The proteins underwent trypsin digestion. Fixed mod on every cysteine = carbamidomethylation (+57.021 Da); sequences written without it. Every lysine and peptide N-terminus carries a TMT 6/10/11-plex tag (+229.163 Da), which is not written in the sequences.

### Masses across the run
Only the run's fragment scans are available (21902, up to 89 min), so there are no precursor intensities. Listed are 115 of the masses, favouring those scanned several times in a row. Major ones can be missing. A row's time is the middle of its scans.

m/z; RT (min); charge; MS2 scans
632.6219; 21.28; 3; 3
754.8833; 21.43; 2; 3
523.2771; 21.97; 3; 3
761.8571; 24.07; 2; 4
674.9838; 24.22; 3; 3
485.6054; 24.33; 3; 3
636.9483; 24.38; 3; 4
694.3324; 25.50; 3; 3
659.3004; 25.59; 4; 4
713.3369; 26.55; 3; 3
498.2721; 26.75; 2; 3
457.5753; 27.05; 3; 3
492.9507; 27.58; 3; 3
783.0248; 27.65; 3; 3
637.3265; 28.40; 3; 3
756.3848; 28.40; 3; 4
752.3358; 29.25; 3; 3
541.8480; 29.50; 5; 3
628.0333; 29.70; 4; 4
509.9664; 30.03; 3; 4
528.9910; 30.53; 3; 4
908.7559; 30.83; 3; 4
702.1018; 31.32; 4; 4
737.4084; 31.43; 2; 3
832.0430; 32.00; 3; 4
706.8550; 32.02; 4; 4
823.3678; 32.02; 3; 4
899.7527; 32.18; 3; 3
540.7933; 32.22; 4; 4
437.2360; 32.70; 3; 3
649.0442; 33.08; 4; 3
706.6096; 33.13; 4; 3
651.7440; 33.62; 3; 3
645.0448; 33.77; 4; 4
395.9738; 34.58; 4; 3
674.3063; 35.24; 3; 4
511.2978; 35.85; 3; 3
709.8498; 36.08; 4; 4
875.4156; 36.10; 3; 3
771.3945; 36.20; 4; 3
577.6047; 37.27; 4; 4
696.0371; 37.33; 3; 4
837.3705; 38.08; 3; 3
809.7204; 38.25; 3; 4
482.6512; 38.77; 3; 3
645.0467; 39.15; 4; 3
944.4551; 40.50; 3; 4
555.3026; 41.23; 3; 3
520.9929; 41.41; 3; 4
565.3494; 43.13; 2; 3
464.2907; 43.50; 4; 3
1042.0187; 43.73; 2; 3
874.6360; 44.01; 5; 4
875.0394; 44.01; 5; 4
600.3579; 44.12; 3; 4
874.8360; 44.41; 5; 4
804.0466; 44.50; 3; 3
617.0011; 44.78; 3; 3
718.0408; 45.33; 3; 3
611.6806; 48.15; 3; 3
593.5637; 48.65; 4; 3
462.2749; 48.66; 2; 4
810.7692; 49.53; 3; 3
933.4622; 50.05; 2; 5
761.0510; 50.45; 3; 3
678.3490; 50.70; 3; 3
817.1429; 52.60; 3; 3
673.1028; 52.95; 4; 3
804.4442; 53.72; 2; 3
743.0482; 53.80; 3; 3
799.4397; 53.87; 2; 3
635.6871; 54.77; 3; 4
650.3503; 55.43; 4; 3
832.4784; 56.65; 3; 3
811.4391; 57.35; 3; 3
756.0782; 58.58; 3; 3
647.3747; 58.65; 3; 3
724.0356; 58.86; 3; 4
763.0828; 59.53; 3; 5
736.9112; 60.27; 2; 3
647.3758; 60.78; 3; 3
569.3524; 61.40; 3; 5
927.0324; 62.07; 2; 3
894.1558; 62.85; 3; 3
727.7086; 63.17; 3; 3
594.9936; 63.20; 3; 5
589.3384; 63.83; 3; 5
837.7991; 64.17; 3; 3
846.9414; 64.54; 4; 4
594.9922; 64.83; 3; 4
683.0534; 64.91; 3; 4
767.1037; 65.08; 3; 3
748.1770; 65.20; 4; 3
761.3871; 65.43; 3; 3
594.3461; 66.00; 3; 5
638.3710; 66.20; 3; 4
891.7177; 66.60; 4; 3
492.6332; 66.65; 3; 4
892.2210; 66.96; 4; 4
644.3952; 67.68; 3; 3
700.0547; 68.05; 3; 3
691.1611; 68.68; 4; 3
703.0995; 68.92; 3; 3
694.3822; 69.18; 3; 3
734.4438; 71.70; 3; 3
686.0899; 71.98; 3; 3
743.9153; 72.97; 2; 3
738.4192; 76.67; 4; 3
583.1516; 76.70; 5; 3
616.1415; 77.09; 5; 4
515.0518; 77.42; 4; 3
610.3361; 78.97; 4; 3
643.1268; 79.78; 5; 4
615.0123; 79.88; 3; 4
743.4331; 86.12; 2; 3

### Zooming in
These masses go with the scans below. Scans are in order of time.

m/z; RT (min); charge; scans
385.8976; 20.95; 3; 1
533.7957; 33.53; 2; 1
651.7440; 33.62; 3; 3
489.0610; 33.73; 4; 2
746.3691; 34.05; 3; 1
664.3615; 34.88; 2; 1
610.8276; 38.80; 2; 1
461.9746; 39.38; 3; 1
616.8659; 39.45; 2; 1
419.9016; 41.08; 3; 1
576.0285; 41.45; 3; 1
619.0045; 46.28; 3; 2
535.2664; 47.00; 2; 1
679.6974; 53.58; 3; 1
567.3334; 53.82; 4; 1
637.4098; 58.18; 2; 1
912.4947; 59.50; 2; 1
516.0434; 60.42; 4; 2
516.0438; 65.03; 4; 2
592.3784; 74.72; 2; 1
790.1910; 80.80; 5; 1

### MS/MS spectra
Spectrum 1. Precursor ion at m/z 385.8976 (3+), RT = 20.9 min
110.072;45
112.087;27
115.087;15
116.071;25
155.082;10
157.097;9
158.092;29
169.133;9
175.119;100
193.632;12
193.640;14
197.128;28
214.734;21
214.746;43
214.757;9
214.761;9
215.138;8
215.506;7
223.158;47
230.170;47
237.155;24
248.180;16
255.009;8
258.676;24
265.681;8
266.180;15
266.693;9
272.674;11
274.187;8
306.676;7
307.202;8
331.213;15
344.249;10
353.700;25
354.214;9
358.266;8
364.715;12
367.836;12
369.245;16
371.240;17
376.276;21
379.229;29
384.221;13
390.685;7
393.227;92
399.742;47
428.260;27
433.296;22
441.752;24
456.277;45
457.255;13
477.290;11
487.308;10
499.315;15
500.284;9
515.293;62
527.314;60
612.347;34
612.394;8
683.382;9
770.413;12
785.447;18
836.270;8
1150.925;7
Fragment assignments:
175.119	y1 +R
274.187	y2 +V
371.240	y3 +P
428.260	y4 +G
515.293	y5 +S
612.347	y6 +P
306.676	y6++
683.382	y7 +A
770.413	y8 +S
193.640	b1++ +R
237.155	b2++ +S
272.674	b3++ +A
364.715	b5++ +PS
785.447	b6 +G
393.227	b6++
441.752	b7++ +P
158.092	y1-NH3
354.214	y3-NH3
456.277	b2-NH3
527.314	b3-NH3
384.221	b6-H2O++
155.082	internal GP
169.133	internal PV-CO
197.128	internal PV
112.087	imm(R-NH3)
230.170	tag ion
ID: RSAPSGPVR (0.99)

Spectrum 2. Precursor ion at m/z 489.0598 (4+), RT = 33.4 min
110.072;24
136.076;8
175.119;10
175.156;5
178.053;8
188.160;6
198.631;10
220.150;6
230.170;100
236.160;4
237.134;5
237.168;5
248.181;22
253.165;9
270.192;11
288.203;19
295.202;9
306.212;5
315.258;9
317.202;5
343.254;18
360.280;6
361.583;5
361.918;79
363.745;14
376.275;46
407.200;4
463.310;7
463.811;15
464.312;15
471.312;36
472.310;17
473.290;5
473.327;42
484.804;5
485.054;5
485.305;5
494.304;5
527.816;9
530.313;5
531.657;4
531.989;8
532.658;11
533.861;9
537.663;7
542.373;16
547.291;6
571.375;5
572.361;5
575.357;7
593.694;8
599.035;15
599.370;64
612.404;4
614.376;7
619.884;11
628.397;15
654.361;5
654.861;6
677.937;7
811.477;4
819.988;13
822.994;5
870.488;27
Fragment assignments:
376.275	y1 +K
473.327	y2 +P
237.168	y2++
363.745	y4++ +PR
542.373	y5++ +K
361.918	y5+++
628.397	y7++ +GD
677.937	y8++ +V
537.663	y10+++ +QQ
343.254	b1 +L
471.312	b2 +Q
599.370	b3 +Q
870.488	b6 +VGD
614.376	b7++ +K
494.304	b9+++ +PR
612.404	y3-NH3
533.861	y5-NH3++
619.884	y7-NH3++
315.258	a1
571.375	a3
484.804	p-NH3++++
473.290	internal DK
530.313	internal GDK
230.170	tag ion
485.054	p-NH3++++ M+1
485.305	p-NH3++++ M+2
ID: LQQVGDKPRPK (0.99)

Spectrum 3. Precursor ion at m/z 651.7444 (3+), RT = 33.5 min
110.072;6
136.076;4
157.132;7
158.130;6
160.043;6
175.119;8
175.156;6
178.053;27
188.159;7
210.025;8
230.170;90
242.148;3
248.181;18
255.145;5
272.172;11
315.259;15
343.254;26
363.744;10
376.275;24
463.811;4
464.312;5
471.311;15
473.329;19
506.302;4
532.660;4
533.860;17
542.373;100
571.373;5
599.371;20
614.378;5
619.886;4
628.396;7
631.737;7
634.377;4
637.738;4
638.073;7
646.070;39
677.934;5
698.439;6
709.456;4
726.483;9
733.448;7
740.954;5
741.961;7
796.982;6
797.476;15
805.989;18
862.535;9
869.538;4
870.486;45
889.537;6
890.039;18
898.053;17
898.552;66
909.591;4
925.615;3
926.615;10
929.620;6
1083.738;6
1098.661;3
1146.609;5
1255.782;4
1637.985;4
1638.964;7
Same neutral mass as scan 2, in a different charge state and at about the same time. The peaks in common include scan 2's b6, b7++, y1, y2, y4++, y5++, y7++ and y8++.
Fragment assignments:
376.275	y1 +K
473.329	y2 +P
726.483	y4 +PR
363.744	y4++
1083.738	y5 +K
542.373	y5++
1255.782	y7 +GD
628.396	y7++
677.934	y8++ +V
741.961	y9++ +Q
805.989	y10++ +Q
343.254	b1 +L
471.311	b2 +Q
599.371	b3 +Q
698.439	b4 +V
870.486	b6 +GD
614.378	b7++ +K
740.954	b9++ +PR
709.456	y4-NH3
533.860	y5-NH3++
619.886	y7-NH3++
733.448	y9-NH3++
796.982	y10-H2O++
797.476	y10-NH3++
315.259	a1
571.373	a3
646.070	p-NH3+++
230.170	tag ion
ID: LQQVGDKPRPK (0.99)

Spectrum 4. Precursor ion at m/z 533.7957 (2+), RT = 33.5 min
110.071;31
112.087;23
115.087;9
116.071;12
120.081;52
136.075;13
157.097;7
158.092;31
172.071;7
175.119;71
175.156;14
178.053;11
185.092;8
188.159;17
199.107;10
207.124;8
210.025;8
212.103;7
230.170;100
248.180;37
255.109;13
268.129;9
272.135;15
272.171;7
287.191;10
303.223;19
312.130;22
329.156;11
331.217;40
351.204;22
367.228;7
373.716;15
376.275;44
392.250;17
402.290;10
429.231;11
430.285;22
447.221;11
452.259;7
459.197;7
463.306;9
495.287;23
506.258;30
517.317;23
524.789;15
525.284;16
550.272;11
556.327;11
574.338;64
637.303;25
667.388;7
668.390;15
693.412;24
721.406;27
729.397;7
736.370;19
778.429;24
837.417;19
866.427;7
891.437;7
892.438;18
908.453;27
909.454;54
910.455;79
Fragment assignments:
175.119	y1 +R
550.272	y5
637.303	y6 +S
736.370	y7 +V
331.217	b1 +T
430.285	b2 +V
517.317	b3 +S
574.338	b4 +G
721.406	b5 +F
778.429	b6 +G
158.092	y1-NH3
272.135	y2-NH3
329.156	y3-NH3
556.327	b4-H2O
303.223	a1
402.290	a2
693.412	a5
524.789	p-H2O++
525.284	p-NH3++
112.087	imm(R-NH3)
120.081	imm(F)
230.170	tag ion
ID: TVSGFGNR (0.99)

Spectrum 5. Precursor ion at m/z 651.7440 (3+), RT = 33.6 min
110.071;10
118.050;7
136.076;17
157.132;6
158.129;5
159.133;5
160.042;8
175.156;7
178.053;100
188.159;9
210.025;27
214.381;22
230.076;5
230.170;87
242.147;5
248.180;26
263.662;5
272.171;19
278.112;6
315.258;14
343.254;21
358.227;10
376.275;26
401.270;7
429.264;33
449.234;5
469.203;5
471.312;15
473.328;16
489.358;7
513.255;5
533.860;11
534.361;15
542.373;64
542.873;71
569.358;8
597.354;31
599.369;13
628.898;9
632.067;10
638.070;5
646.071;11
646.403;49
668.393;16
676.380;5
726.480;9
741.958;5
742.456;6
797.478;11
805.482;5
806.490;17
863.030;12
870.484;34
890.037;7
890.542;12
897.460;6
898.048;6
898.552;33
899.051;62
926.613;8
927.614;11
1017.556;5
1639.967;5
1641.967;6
Same neutral mass as scan 2, in a different charge state and at about the same time. The peaks in common include that scan's b1, b2, b3, b6, y1, y2 and y5++.
Fragment assignments:
376.275	y1 +K
473.328	y2 +P
726.480	y4 +PR
542.373	y5++ +K
741.958	y9++
343.254	b1 +L
471.312	b2 +Q
599.369	b3 +Q
870.484	b6 +VGD
533.860	y5-NH3++
797.478	y10-NH3++
315.258	a1
646.071	p-NH3+++
230.170	tag ion
542.873	y5++ M+1
742.456	y9++ M+1
ID: LQQVGDKPRPK (0.99)

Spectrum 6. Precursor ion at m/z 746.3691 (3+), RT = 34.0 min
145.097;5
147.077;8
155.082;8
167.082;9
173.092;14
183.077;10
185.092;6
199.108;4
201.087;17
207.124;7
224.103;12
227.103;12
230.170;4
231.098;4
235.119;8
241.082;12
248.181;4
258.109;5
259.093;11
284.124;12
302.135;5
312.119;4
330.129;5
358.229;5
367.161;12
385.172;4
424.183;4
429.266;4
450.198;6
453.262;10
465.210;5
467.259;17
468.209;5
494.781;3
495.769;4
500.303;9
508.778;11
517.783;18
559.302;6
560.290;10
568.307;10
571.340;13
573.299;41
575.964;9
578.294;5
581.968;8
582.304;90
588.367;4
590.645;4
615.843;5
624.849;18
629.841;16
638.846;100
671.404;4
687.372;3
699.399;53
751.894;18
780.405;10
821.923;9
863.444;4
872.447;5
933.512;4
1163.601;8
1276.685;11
Fragment assignments:
147.077	y2 +AG
358.229	b1 +Q
429.266	b2 +A
500.303	b3 +A
571.340	b4 +A
699.399	b5 +Q
933.512	b7 +PH
467.259	b7++
517.783	b8++ +T
1163.601	b9 +E
582.304	b9++
1276.685	b10 +I
638.846	b10++
687.372	b11++ +P
751.894	b12++ +E
780.405	b13++ +G
258.109	y3-H2O
508.778	b8-H2O++
573.299	b9-H2O++
629.841	b10-H2O++
821.923	b14-H2O++
872.447	b15-H2O++
671.404	a5
145.097	internal TA-CO
155.082	internal TA-H2O
173.092	internal TA
183.077	internal AE-H2O
199.108	internal PE-CO
201.087	internal AE
207.124	internal PH-CO
227.103	internal PE
231.098	internal TE
235.119	internal PH
241.082	internal EE-H2O
259.093	internal EE
284.124	internal PEG
302.135	internal TAE
312.119	internal AEE-H2O
330.129	internal AEE
385.172	internal PEGT
465.210	internal PHTE
578.294	internal PHTEI
230.170	tag ion
ID: QAAAQPHTEIPEGTTAEEAG (0.99)

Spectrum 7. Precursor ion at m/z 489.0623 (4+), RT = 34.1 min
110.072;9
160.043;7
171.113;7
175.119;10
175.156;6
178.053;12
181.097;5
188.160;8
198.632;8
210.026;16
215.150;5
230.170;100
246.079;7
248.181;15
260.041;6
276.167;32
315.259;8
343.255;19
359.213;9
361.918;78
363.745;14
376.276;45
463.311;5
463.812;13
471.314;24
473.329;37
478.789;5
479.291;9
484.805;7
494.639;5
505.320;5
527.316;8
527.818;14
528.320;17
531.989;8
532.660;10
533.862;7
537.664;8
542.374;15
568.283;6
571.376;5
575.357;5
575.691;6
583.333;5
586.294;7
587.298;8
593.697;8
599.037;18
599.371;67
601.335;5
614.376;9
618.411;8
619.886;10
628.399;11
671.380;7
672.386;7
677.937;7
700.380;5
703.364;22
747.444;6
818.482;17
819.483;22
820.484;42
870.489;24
Same neutral mass as scan 3, at another charge. Shared peaks include that scan's b6, b7++, y1, y2, y4++, y5++, y7++ and y8++.
Fragment assignments:
376.276	y1 +K
473.329	y2 +P
363.745	y4++ +PR
542.374	y5++ +K
361.918	y5+++
628.399	y7++ +GD
677.937	y8++ +V
537.664	y10+++ +QQ
343.255	b1 +L
471.314	b2 +Q
599.371	b3 +Q
870.489	b6 +VGD
614.376	b7++ +K
533.862	y5-NH3++
619.886	y7-NH3++
315.259	a1
571.376	a3
484.805	p-NH3++++
230.170	tag ion
ID: LQQVGDKPRPK (0.99)

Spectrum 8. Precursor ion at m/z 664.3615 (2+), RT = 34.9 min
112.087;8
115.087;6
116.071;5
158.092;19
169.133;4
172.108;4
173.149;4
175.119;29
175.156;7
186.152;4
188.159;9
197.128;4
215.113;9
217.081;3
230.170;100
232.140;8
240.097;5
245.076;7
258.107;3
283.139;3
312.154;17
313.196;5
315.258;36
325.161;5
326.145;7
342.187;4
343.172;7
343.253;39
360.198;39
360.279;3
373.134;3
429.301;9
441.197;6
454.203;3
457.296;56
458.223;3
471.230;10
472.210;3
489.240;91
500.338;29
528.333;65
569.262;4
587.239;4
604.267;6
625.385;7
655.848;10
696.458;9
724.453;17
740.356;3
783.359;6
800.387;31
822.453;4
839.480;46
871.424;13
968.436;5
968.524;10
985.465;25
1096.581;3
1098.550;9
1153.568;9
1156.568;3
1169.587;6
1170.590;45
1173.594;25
Fragment assignments:
175.119	y1 +R
232.140	y2 +G
360.198	y3 +Q
489.240	y4 +E
604.267	y5 +D
800.387	y7 +PV
871.424	y8 +A
985.465	y9 +N
343.253	b1 +L
457.296	b2 +N
528.333	b3 +A
625.385	b4 +P
724.453	b5 +V
839.480	b6 +D
968.524	b7 +E
1096.581	b8 +Q
158.092	y1-NH3
215.113	y2-NH3
342.187	y3-H2O
343.172	y3-NH3
471.230	y4-H2O
472.210	y4-NH3
587.239	y5-NH3
783.359	y7-NH3
968.436	y9-NH3
822.453	b6-NH3
315.258	a1
429.301	a2
500.338	a3
696.458	a5
655.848	p-NH3++
169.133	internal PV-CO
197.128	internal PV
217.081	internal DE-CO
240.097	internal EQ-H2O
245.076	internal DE
258.107	internal EQ
283.139	internal NAP
312.154	internal PVD
373.134	internal DEQ
441.197	internal PVDE
112.087	imm(R-NH3)
230.170	tag ion
ID: LNAPVDEQGR (0.99)

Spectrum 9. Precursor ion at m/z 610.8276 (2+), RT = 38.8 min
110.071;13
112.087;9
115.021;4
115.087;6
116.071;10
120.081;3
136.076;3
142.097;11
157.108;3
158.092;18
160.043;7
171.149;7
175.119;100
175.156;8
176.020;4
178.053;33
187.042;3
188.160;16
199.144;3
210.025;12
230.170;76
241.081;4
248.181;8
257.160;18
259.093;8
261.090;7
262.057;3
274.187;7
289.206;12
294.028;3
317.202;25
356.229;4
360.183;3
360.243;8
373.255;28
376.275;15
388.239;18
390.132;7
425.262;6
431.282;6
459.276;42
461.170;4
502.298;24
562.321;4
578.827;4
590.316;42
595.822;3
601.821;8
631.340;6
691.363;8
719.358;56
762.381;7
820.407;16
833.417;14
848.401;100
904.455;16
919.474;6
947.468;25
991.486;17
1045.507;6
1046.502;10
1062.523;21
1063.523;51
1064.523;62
Fragment assignments:
175.119	y1 +R
274.187	y2 +V
373.255	y3 +V
502.298	y4 +E
631.340	y5 +E
762.381	y6 +M
833.417	y7 +A
904.455	y8 +A
317.202	b1 +S
388.239	b2 +A
459.276	b3 +A
590.316	b4 +M
719.358	b5 +E
848.401	b6 +E
947.468	b7 +V
157.108	y1-H2O
158.092	y1-NH3
257.160	y2-NH3
356.229	y3-NH3
289.206	a1
360.243	a2
431.282	a3
562.321	a4
691.363	a5
820.407	a6
919.474	a7
601.821	p-H2O++
171.149	internal VV-CO
199.144	internal VV
241.081	internal EE-H2O
259.093	internal EE
261.090	internal ME
390.132	internal MEE
461.170	internal AMEE
112.087	imm(R-NH3)
230.170	tag ion
ID: SAAMEEVVR (0.99)

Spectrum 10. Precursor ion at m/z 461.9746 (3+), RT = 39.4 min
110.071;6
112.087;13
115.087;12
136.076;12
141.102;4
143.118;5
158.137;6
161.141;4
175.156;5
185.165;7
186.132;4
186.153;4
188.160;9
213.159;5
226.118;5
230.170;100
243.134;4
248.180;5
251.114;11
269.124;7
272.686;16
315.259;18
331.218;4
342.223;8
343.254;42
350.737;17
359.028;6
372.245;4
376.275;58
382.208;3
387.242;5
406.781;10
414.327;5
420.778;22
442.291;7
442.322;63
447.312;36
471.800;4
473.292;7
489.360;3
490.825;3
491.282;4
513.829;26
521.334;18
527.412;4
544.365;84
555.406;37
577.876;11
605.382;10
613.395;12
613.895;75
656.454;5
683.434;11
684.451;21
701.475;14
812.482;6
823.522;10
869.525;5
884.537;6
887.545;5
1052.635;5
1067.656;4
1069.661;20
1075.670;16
Fragment assignments:
376.275	y1 +K
447.312	y2 +A
544.365	y3 +P
272.686	y3++
350.737	y4++ +R
471.800	y6++ +IE
521.334	y7++ +V
343.254	b1 +I
442.322	b2 +V
555.406	b3 +I
684.451	b4 +E
420.778	b5++ +R
683.434	y4-NH3
342.223	y4-NH3++
812.482	y5-NH3
823.522	b5-NH3
315.259	a1
414.327	a2
527.412	a3
656.454	a4
185.165	internal VI-CO
213.159	internal VI
243.134	internal IE
112.087	imm(R-NH3)
230.170	tag ion
ID: IVIERPAK (0.99)

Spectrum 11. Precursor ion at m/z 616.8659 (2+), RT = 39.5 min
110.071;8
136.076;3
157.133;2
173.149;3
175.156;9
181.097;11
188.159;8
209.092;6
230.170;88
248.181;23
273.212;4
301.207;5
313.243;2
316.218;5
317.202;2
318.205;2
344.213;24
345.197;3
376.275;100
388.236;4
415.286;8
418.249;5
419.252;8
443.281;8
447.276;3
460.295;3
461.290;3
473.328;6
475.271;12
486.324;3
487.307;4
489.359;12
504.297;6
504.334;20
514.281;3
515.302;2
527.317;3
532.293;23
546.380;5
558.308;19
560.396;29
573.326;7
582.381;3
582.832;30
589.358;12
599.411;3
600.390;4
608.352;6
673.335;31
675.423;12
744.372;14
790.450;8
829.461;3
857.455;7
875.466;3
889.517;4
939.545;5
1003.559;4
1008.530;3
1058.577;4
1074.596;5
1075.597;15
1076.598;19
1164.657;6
Fragment assignments:
376.275	y1 +K
489.359	y2 +L
560.396	y3 +A
675.423	y4 +D
790.450	y5 +D
889.517	y6 +V
344.213	b1 +N
443.281	b2 +V
558.308	b3 +D
673.335	b4 +D
744.372	b5 +A
857.455	b6 +L
316.218	a1
415.286	a2
829.461	a6
608.352	p-NH3++
230.170	tag ion
ID: NVDDALK (0.99)

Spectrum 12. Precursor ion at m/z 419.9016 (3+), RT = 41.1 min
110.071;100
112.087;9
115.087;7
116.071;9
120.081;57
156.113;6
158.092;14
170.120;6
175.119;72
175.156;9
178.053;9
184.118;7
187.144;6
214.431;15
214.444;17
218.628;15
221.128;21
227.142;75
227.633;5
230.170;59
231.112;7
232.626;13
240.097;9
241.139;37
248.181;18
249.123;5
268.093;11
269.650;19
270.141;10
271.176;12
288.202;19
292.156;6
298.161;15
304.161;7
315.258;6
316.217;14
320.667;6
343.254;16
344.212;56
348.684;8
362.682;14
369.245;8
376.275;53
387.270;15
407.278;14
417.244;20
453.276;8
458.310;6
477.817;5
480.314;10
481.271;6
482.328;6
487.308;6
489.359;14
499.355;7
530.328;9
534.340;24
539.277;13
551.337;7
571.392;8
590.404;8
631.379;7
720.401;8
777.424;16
Fragment assignments:
175.119	y1 +R
288.202	y2 +L
387.270	y3 +V
534.340	y4 +F
720.401	y6 +GE
777.424	y7 +G
344.212	b1 +N
481.271	b2 +H
241.139	b2++
269.650	b3++ +G
298.161	b4++ +G
362.682	b5++ +E
158.092	y1-NH3
271.176	y2-NH3
232.626	b2-NH3++
316.217	a1
453.276	a2
110.071	imm(H)
112.087	imm(R-NH3)
120.081	imm(F)
230.170	tag ion
ID: NHGGEFVLR (0.99)

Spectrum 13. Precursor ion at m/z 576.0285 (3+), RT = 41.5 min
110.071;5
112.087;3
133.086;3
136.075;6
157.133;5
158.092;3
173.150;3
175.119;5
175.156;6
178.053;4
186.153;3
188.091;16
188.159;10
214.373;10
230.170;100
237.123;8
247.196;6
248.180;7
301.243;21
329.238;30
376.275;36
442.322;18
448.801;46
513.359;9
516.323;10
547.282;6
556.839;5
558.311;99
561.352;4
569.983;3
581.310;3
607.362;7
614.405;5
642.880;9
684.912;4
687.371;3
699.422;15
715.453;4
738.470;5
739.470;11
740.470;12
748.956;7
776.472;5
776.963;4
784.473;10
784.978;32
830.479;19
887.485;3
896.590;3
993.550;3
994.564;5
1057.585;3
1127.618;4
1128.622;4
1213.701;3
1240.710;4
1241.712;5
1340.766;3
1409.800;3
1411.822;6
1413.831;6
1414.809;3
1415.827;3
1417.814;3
Fragment assignments:
376.275	y1 +K
896.590	y3 +YK
448.801	y3++
556.839	y5++ +TD
607.362	y6++ +T
642.880	y7++ +A
699.422	y8++ +L
329.238	b1 +V
442.322	b2 +L
513.359	b3 +A
614.405	b4 +T
715.453	b5 +T
830.479	b6 +D
993.550	b7 +Y
301.243	a1
136.075	imm(Y)
230.170	tag ion
ID: VLATTDYKK (0.99)

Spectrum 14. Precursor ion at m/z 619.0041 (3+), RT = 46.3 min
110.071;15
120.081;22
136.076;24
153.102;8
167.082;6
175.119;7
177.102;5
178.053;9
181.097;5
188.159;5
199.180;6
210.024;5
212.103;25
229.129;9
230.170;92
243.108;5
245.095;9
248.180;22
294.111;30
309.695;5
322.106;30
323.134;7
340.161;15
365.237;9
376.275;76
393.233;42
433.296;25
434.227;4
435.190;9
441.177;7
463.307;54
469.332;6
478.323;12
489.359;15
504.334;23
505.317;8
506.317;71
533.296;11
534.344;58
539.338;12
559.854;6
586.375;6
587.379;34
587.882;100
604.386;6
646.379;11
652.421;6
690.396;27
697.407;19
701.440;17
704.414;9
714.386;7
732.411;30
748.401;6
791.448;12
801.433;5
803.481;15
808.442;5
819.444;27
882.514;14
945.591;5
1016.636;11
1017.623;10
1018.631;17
Fragment assignments:
376.275	y1 +K
463.307	y2 +S
534.344	y3 +A
697.407	y4 +Y
393.233	b1 +Y
506.317	b2 +L
732.411	b4 +PE
819.444	b5 +S
808.442	y5-NH3
801.433	b5-H2O
365.237	a1
478.323	a2
704.414	a4
791.448	a5
340.161	internal PNQ
136.076	imm(Y)
230.170	tag ion
ID: YLPESPNQYASK (0.99)

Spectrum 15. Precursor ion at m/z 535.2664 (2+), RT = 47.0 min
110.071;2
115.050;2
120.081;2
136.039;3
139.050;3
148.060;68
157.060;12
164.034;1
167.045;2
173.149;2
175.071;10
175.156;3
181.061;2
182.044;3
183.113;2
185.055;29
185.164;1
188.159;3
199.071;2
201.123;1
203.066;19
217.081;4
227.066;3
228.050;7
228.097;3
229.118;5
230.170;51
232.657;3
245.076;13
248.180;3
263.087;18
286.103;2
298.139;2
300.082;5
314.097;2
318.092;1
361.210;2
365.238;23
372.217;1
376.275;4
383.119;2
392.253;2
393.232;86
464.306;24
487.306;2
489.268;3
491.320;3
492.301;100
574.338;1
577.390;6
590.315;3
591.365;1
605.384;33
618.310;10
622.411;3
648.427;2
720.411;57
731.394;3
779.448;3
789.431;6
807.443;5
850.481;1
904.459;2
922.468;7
Fragment assignments:
148.060	y1 +E
263.087	y2 +D
393.232	b1 +Y
492.301	b2 +V
605.384	b3 +L
720.411	b4 +D
807.443	b5 +S
922.468	b6 +D
245.076	y2-H2O
789.431	b5-H2O
904.459	b6-H2O
365.238	a1
464.306	a2
577.390	a3
779.448	a5
175.071	internal DS-CO
185.055	internal DS-H2O
201.123	internal LD-CO
203.066	internal DS
229.118	internal LD
300.082	internal DSD-H2O
318.092	internal DSD
230.170	tag ion
ID: YVLDSDE (0.99)

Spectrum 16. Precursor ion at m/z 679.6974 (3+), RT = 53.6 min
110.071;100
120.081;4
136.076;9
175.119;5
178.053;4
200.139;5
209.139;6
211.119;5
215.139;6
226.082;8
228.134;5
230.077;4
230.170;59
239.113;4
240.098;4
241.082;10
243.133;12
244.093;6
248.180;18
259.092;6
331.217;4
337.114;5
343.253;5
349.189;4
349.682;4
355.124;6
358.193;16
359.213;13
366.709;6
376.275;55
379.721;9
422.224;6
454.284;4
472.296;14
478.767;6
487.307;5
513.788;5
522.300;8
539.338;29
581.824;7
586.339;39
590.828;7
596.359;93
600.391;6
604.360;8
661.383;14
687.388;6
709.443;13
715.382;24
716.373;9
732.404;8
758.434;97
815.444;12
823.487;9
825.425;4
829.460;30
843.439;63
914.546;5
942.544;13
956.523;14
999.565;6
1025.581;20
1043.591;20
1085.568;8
Fragment assignments:
376.275	y1 +K
539.338	y2 +Y
596.359	y3 +G
709.443	y4 +L
823.487	y5 +N
359.213	b1 +E
472.296	b2 +L
586.339	b3 +N
715.382	b4 +E
843.439	b5 +Q
956.523	b6 +L
1085.568	b7 +E
454.284	b2-H2O
825.425	b5-H2O
331.217	a1
687.388	a4
815.444	a5
136.076	imm(Y)
230.170	tag ion
ID: ELNEQLEENLGYK (0.90)

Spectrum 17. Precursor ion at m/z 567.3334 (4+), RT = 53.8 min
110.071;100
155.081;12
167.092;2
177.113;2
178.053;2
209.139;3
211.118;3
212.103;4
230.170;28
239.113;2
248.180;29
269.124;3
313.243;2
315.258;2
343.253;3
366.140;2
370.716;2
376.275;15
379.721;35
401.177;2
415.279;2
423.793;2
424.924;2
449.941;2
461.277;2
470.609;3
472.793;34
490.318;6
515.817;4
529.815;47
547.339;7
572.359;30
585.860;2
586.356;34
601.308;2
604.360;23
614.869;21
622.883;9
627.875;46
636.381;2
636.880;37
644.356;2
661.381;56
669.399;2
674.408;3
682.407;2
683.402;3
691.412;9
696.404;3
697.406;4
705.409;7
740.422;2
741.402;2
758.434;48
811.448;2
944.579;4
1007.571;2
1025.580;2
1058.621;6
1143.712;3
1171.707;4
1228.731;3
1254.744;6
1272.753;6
Fragment assignments: none
ID: unidentified

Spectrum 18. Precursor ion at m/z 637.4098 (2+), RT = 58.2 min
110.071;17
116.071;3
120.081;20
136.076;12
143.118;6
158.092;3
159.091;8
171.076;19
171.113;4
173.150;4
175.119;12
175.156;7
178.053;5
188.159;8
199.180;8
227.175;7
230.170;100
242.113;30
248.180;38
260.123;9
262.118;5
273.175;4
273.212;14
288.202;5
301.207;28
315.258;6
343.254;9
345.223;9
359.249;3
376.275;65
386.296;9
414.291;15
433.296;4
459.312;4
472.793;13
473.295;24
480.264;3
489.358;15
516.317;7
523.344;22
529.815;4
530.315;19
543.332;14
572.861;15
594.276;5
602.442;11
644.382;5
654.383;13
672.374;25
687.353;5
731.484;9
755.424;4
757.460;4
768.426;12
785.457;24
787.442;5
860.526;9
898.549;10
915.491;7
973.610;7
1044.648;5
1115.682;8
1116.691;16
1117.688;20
Fragment assignments:
376.275	y1 +K
489.358	y2 +L
602.442	y3 +L
731.484	y4 +E
860.526	y5 +E
973.610	y6 +I
301.207	b1 +A
414.291	b2 +I
543.332	b3 +E
672.374	b4 +E
785.457	b5 +L
898.549	b6 +L
359.249	y1-NH3
273.212	a1
386.296	a2
644.382	a4
757.460	a5
230.170	tag ion
ID: AIEELLK (0.50); ALEELLK (0.50)

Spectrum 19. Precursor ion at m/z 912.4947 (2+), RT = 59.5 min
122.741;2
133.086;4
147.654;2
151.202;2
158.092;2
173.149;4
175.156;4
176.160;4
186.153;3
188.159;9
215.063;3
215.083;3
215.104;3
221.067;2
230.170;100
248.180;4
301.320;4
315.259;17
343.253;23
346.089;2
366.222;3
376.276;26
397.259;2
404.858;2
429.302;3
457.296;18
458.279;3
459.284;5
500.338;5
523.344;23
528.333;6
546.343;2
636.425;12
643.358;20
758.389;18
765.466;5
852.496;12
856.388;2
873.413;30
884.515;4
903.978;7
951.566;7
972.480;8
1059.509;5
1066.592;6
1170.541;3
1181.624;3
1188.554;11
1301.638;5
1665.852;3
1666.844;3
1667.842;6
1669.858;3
Fragment assignments:
376.276	y1 +K
523.344	y2 +F
636.425	y3 +I
765.466	y4 +E
852.496	y5 +S
951.566	y6 +V
1066.592	y7 +D
1181.624	y8 +D
343.253	b1 +L
457.296	b2 +N
528.333	b3 +A
643.358	b4 +D
758.389	b5 +D
873.413	b6 +D
972.480	b7 +V
1059.509	b8 +S
1188.554	b9 +E
1301.638	b10 +I
856.388	b6-NH3
1170.541	b9-H2O
315.259	a1
429.302	a2
500.338	a3
903.978	p-NH3++
215.104	internal DV
346.089	internal DDD
230.170	tag ion
ID: LNADDDVSEIFK (0.99)

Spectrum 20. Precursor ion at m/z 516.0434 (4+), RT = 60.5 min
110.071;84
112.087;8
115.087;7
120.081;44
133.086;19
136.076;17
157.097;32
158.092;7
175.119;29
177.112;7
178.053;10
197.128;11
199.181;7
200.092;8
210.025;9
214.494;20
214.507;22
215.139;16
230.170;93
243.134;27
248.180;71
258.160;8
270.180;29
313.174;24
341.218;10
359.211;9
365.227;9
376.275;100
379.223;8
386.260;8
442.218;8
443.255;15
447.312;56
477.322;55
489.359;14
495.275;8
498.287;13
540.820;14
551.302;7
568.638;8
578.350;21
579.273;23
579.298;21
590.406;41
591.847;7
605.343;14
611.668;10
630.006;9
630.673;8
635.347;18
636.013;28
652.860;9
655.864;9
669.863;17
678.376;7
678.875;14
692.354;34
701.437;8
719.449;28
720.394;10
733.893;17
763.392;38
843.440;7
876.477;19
Fragment assignments:
376.275	y1 +K
447.312	y2 +A
578.350	y3 +M
652.860	y9++
359.211	b1 +E
258.160	b2++ +R
379.223	b4++ +LE
678.376	b9++
495.275	b10+++ +Q
843.440	b12++ +MA
498.287	b2-NH3
540.820	b7-NH3++
605.343	b8-NH3++
669.863	b9-NH3++
733.893	b10-NH3++
112.087	imm(R-NH3)
230.170	tag ion
ID: ERLEALREEQMAK (0.99)

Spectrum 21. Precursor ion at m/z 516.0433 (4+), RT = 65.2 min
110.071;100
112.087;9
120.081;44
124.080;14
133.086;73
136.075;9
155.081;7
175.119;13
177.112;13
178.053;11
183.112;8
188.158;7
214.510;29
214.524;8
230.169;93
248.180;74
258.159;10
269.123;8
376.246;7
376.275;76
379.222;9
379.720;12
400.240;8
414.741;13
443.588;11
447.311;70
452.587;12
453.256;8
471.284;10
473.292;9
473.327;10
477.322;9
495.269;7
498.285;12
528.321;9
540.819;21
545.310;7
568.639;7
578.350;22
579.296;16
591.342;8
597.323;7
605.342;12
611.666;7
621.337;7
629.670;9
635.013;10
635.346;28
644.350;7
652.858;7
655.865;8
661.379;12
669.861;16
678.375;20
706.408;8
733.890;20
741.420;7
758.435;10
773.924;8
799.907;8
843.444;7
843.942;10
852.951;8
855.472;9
Same precursor as scan 20, but 5 min later. Shared peaks include that scan's b4++, b9++, b10+++, b12++, y1, y2, y3 and y9++.
Fragment assignments:
376.275	y1 +K
447.311	y2 +A
578.350	y3 +M
706.408	y4 +Q
652.858	y9++
773.924	y11++ +LE
258.159	b2++ +ER
379.222	b4++ +LE
414.741	b5++ +A
471.284	b6++ +L
678.375	b9++ +REE
452.587	b9+++
495.269	b10+++ +Q
843.444	b12++ +MA
644.350	y9-NH3++
498.285	b2-NH3
540.819	b7-NH3++
605.342	b8-NH3++
669.861	b9-NH3++
733.890	b10-NH3++
112.087	imm(R-NH3)
230.169	tag ion
843.942	b12++ M+1
ID: ERLEALREEQMAK (0.99)

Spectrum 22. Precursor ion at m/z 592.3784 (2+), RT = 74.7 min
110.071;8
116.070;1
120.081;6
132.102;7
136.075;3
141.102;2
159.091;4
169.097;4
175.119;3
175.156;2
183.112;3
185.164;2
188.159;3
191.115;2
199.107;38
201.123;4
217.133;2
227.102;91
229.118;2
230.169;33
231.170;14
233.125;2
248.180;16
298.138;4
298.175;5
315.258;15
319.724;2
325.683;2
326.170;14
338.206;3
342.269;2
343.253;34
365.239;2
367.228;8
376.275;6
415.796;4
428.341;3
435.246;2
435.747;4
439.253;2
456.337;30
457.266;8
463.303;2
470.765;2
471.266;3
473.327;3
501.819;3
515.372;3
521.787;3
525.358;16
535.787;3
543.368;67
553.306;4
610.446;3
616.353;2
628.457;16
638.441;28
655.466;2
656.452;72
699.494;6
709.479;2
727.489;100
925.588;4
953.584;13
Fragment assignments:
132.102	y1 +L
231.170	y2 +V
457.266	y4 +PE
343.253	b1 +I
456.337	b2 +I
543.368	b3 +S
656.452	b4 +L
727.489	b5 +A
953.584	b7 +PE
439.253	y4-H2O
525.358	b3-H2O
638.441	b4-H2O
709.479	b5-H2O
315.258	a1
428.341	a2
515.372	a3
628.457	a4
699.494	a5
925.588	a7
141.102	internal AP-CO
169.097	internal AP
183.112	internal IS-H2O
199.107	internal PE-CO
201.123	internal IS
227.102	internal PE
229.118	internal EV
298.138	internal APE
326.170	internal PEV
230.169	tag ion
ID: IISLAPEVL (0.99)

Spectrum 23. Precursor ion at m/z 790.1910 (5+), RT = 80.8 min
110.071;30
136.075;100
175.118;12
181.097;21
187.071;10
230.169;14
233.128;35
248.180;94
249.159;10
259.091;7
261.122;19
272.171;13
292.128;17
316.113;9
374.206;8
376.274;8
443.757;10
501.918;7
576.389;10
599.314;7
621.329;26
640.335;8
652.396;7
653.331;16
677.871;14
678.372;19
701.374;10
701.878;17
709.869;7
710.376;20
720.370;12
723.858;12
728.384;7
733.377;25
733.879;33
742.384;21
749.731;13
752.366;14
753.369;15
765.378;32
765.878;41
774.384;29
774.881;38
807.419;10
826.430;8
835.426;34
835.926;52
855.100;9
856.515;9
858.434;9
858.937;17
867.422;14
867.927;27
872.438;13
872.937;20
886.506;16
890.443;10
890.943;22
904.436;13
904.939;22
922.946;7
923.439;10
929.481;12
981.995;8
Fragment assignments: none
ID: no reliable match

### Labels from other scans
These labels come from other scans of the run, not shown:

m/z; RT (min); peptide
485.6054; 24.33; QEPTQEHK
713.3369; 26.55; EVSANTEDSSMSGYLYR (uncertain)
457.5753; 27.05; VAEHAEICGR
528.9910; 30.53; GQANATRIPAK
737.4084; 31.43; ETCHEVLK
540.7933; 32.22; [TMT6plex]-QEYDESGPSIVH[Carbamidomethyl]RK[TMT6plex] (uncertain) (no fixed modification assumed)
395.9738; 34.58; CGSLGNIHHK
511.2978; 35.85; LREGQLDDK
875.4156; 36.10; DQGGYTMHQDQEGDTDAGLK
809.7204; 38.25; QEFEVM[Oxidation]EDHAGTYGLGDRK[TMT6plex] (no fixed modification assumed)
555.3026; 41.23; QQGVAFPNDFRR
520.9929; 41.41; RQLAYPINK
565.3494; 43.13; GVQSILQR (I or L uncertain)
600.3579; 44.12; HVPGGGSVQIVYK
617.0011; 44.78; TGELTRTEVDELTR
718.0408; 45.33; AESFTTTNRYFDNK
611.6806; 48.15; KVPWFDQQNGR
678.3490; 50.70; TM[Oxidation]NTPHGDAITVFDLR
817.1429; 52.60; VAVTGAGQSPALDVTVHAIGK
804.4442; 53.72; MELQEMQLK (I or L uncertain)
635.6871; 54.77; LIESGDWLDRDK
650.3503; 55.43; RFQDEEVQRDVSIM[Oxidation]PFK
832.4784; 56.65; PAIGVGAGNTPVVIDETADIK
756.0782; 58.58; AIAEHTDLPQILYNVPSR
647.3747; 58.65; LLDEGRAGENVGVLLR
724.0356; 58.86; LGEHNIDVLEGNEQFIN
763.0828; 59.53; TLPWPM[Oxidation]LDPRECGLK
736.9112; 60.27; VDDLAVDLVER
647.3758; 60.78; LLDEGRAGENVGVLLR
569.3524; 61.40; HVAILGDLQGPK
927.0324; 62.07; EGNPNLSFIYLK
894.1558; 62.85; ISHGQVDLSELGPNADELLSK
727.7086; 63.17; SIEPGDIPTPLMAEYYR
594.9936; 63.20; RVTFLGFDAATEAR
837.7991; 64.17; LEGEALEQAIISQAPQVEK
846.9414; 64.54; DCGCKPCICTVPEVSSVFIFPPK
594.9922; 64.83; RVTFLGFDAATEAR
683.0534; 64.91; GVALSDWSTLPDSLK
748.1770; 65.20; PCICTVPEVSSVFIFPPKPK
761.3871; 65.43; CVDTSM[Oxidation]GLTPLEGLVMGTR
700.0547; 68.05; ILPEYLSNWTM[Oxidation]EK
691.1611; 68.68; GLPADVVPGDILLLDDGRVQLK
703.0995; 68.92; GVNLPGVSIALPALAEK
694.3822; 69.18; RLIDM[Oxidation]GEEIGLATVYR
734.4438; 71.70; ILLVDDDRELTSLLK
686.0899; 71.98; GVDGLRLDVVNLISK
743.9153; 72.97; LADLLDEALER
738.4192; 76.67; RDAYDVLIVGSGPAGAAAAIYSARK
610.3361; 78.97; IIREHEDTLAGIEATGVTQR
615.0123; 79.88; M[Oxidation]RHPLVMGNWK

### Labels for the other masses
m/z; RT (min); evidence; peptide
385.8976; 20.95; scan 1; RSAPSGPVR
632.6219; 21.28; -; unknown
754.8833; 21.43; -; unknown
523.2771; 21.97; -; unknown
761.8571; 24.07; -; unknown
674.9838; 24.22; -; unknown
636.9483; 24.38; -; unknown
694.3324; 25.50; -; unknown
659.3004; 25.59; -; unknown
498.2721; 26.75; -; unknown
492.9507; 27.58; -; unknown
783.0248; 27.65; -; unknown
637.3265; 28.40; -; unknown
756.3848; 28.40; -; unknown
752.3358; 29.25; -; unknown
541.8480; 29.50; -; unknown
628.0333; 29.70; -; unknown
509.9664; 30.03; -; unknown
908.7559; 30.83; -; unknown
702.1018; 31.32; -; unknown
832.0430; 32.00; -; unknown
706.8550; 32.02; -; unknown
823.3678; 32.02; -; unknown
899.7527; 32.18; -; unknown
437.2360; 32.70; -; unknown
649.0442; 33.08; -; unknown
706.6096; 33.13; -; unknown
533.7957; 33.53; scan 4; TVSGFGNR
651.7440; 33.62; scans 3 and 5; LQQVGDKPRPK
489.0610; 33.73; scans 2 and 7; LQQVGDKPRPK
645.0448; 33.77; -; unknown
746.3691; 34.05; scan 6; QAAAQPHTEIPEGTTAEEAG
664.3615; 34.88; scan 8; LNAPVDEQGR
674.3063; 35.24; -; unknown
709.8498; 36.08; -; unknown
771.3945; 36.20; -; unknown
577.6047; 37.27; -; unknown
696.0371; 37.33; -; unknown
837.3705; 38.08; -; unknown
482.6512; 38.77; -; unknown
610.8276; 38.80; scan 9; SAAMEEVVR
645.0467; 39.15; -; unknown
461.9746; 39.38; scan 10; IVIERPAK
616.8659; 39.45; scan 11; NVDDALK
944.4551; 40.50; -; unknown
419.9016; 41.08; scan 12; NHGGEFVLR
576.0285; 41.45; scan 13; VLATTDYKK
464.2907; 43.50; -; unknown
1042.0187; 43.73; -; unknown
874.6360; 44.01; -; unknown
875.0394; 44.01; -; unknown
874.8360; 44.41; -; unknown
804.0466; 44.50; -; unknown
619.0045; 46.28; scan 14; YLPESPNQYASK
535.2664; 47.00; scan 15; YVLDSDE
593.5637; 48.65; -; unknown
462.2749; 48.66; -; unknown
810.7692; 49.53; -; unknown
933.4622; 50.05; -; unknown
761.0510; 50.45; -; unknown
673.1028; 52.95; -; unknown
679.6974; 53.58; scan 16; ELNEQLEENLGYK
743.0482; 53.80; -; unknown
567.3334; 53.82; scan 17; unknown
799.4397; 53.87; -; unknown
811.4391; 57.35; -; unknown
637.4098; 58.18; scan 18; AIEELLK (I or L uncertain)
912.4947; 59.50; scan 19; LNADDDVSEIFK
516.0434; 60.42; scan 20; ERLEALREEQMAK
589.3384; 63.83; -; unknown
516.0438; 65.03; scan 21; ERLEALREEQMAK
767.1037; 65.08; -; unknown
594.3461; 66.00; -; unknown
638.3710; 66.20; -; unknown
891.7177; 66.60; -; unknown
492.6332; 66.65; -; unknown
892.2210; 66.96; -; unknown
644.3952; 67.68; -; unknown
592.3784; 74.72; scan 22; IISLAPEVL
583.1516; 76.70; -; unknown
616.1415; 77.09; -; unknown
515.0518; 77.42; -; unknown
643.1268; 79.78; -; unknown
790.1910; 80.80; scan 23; unknown
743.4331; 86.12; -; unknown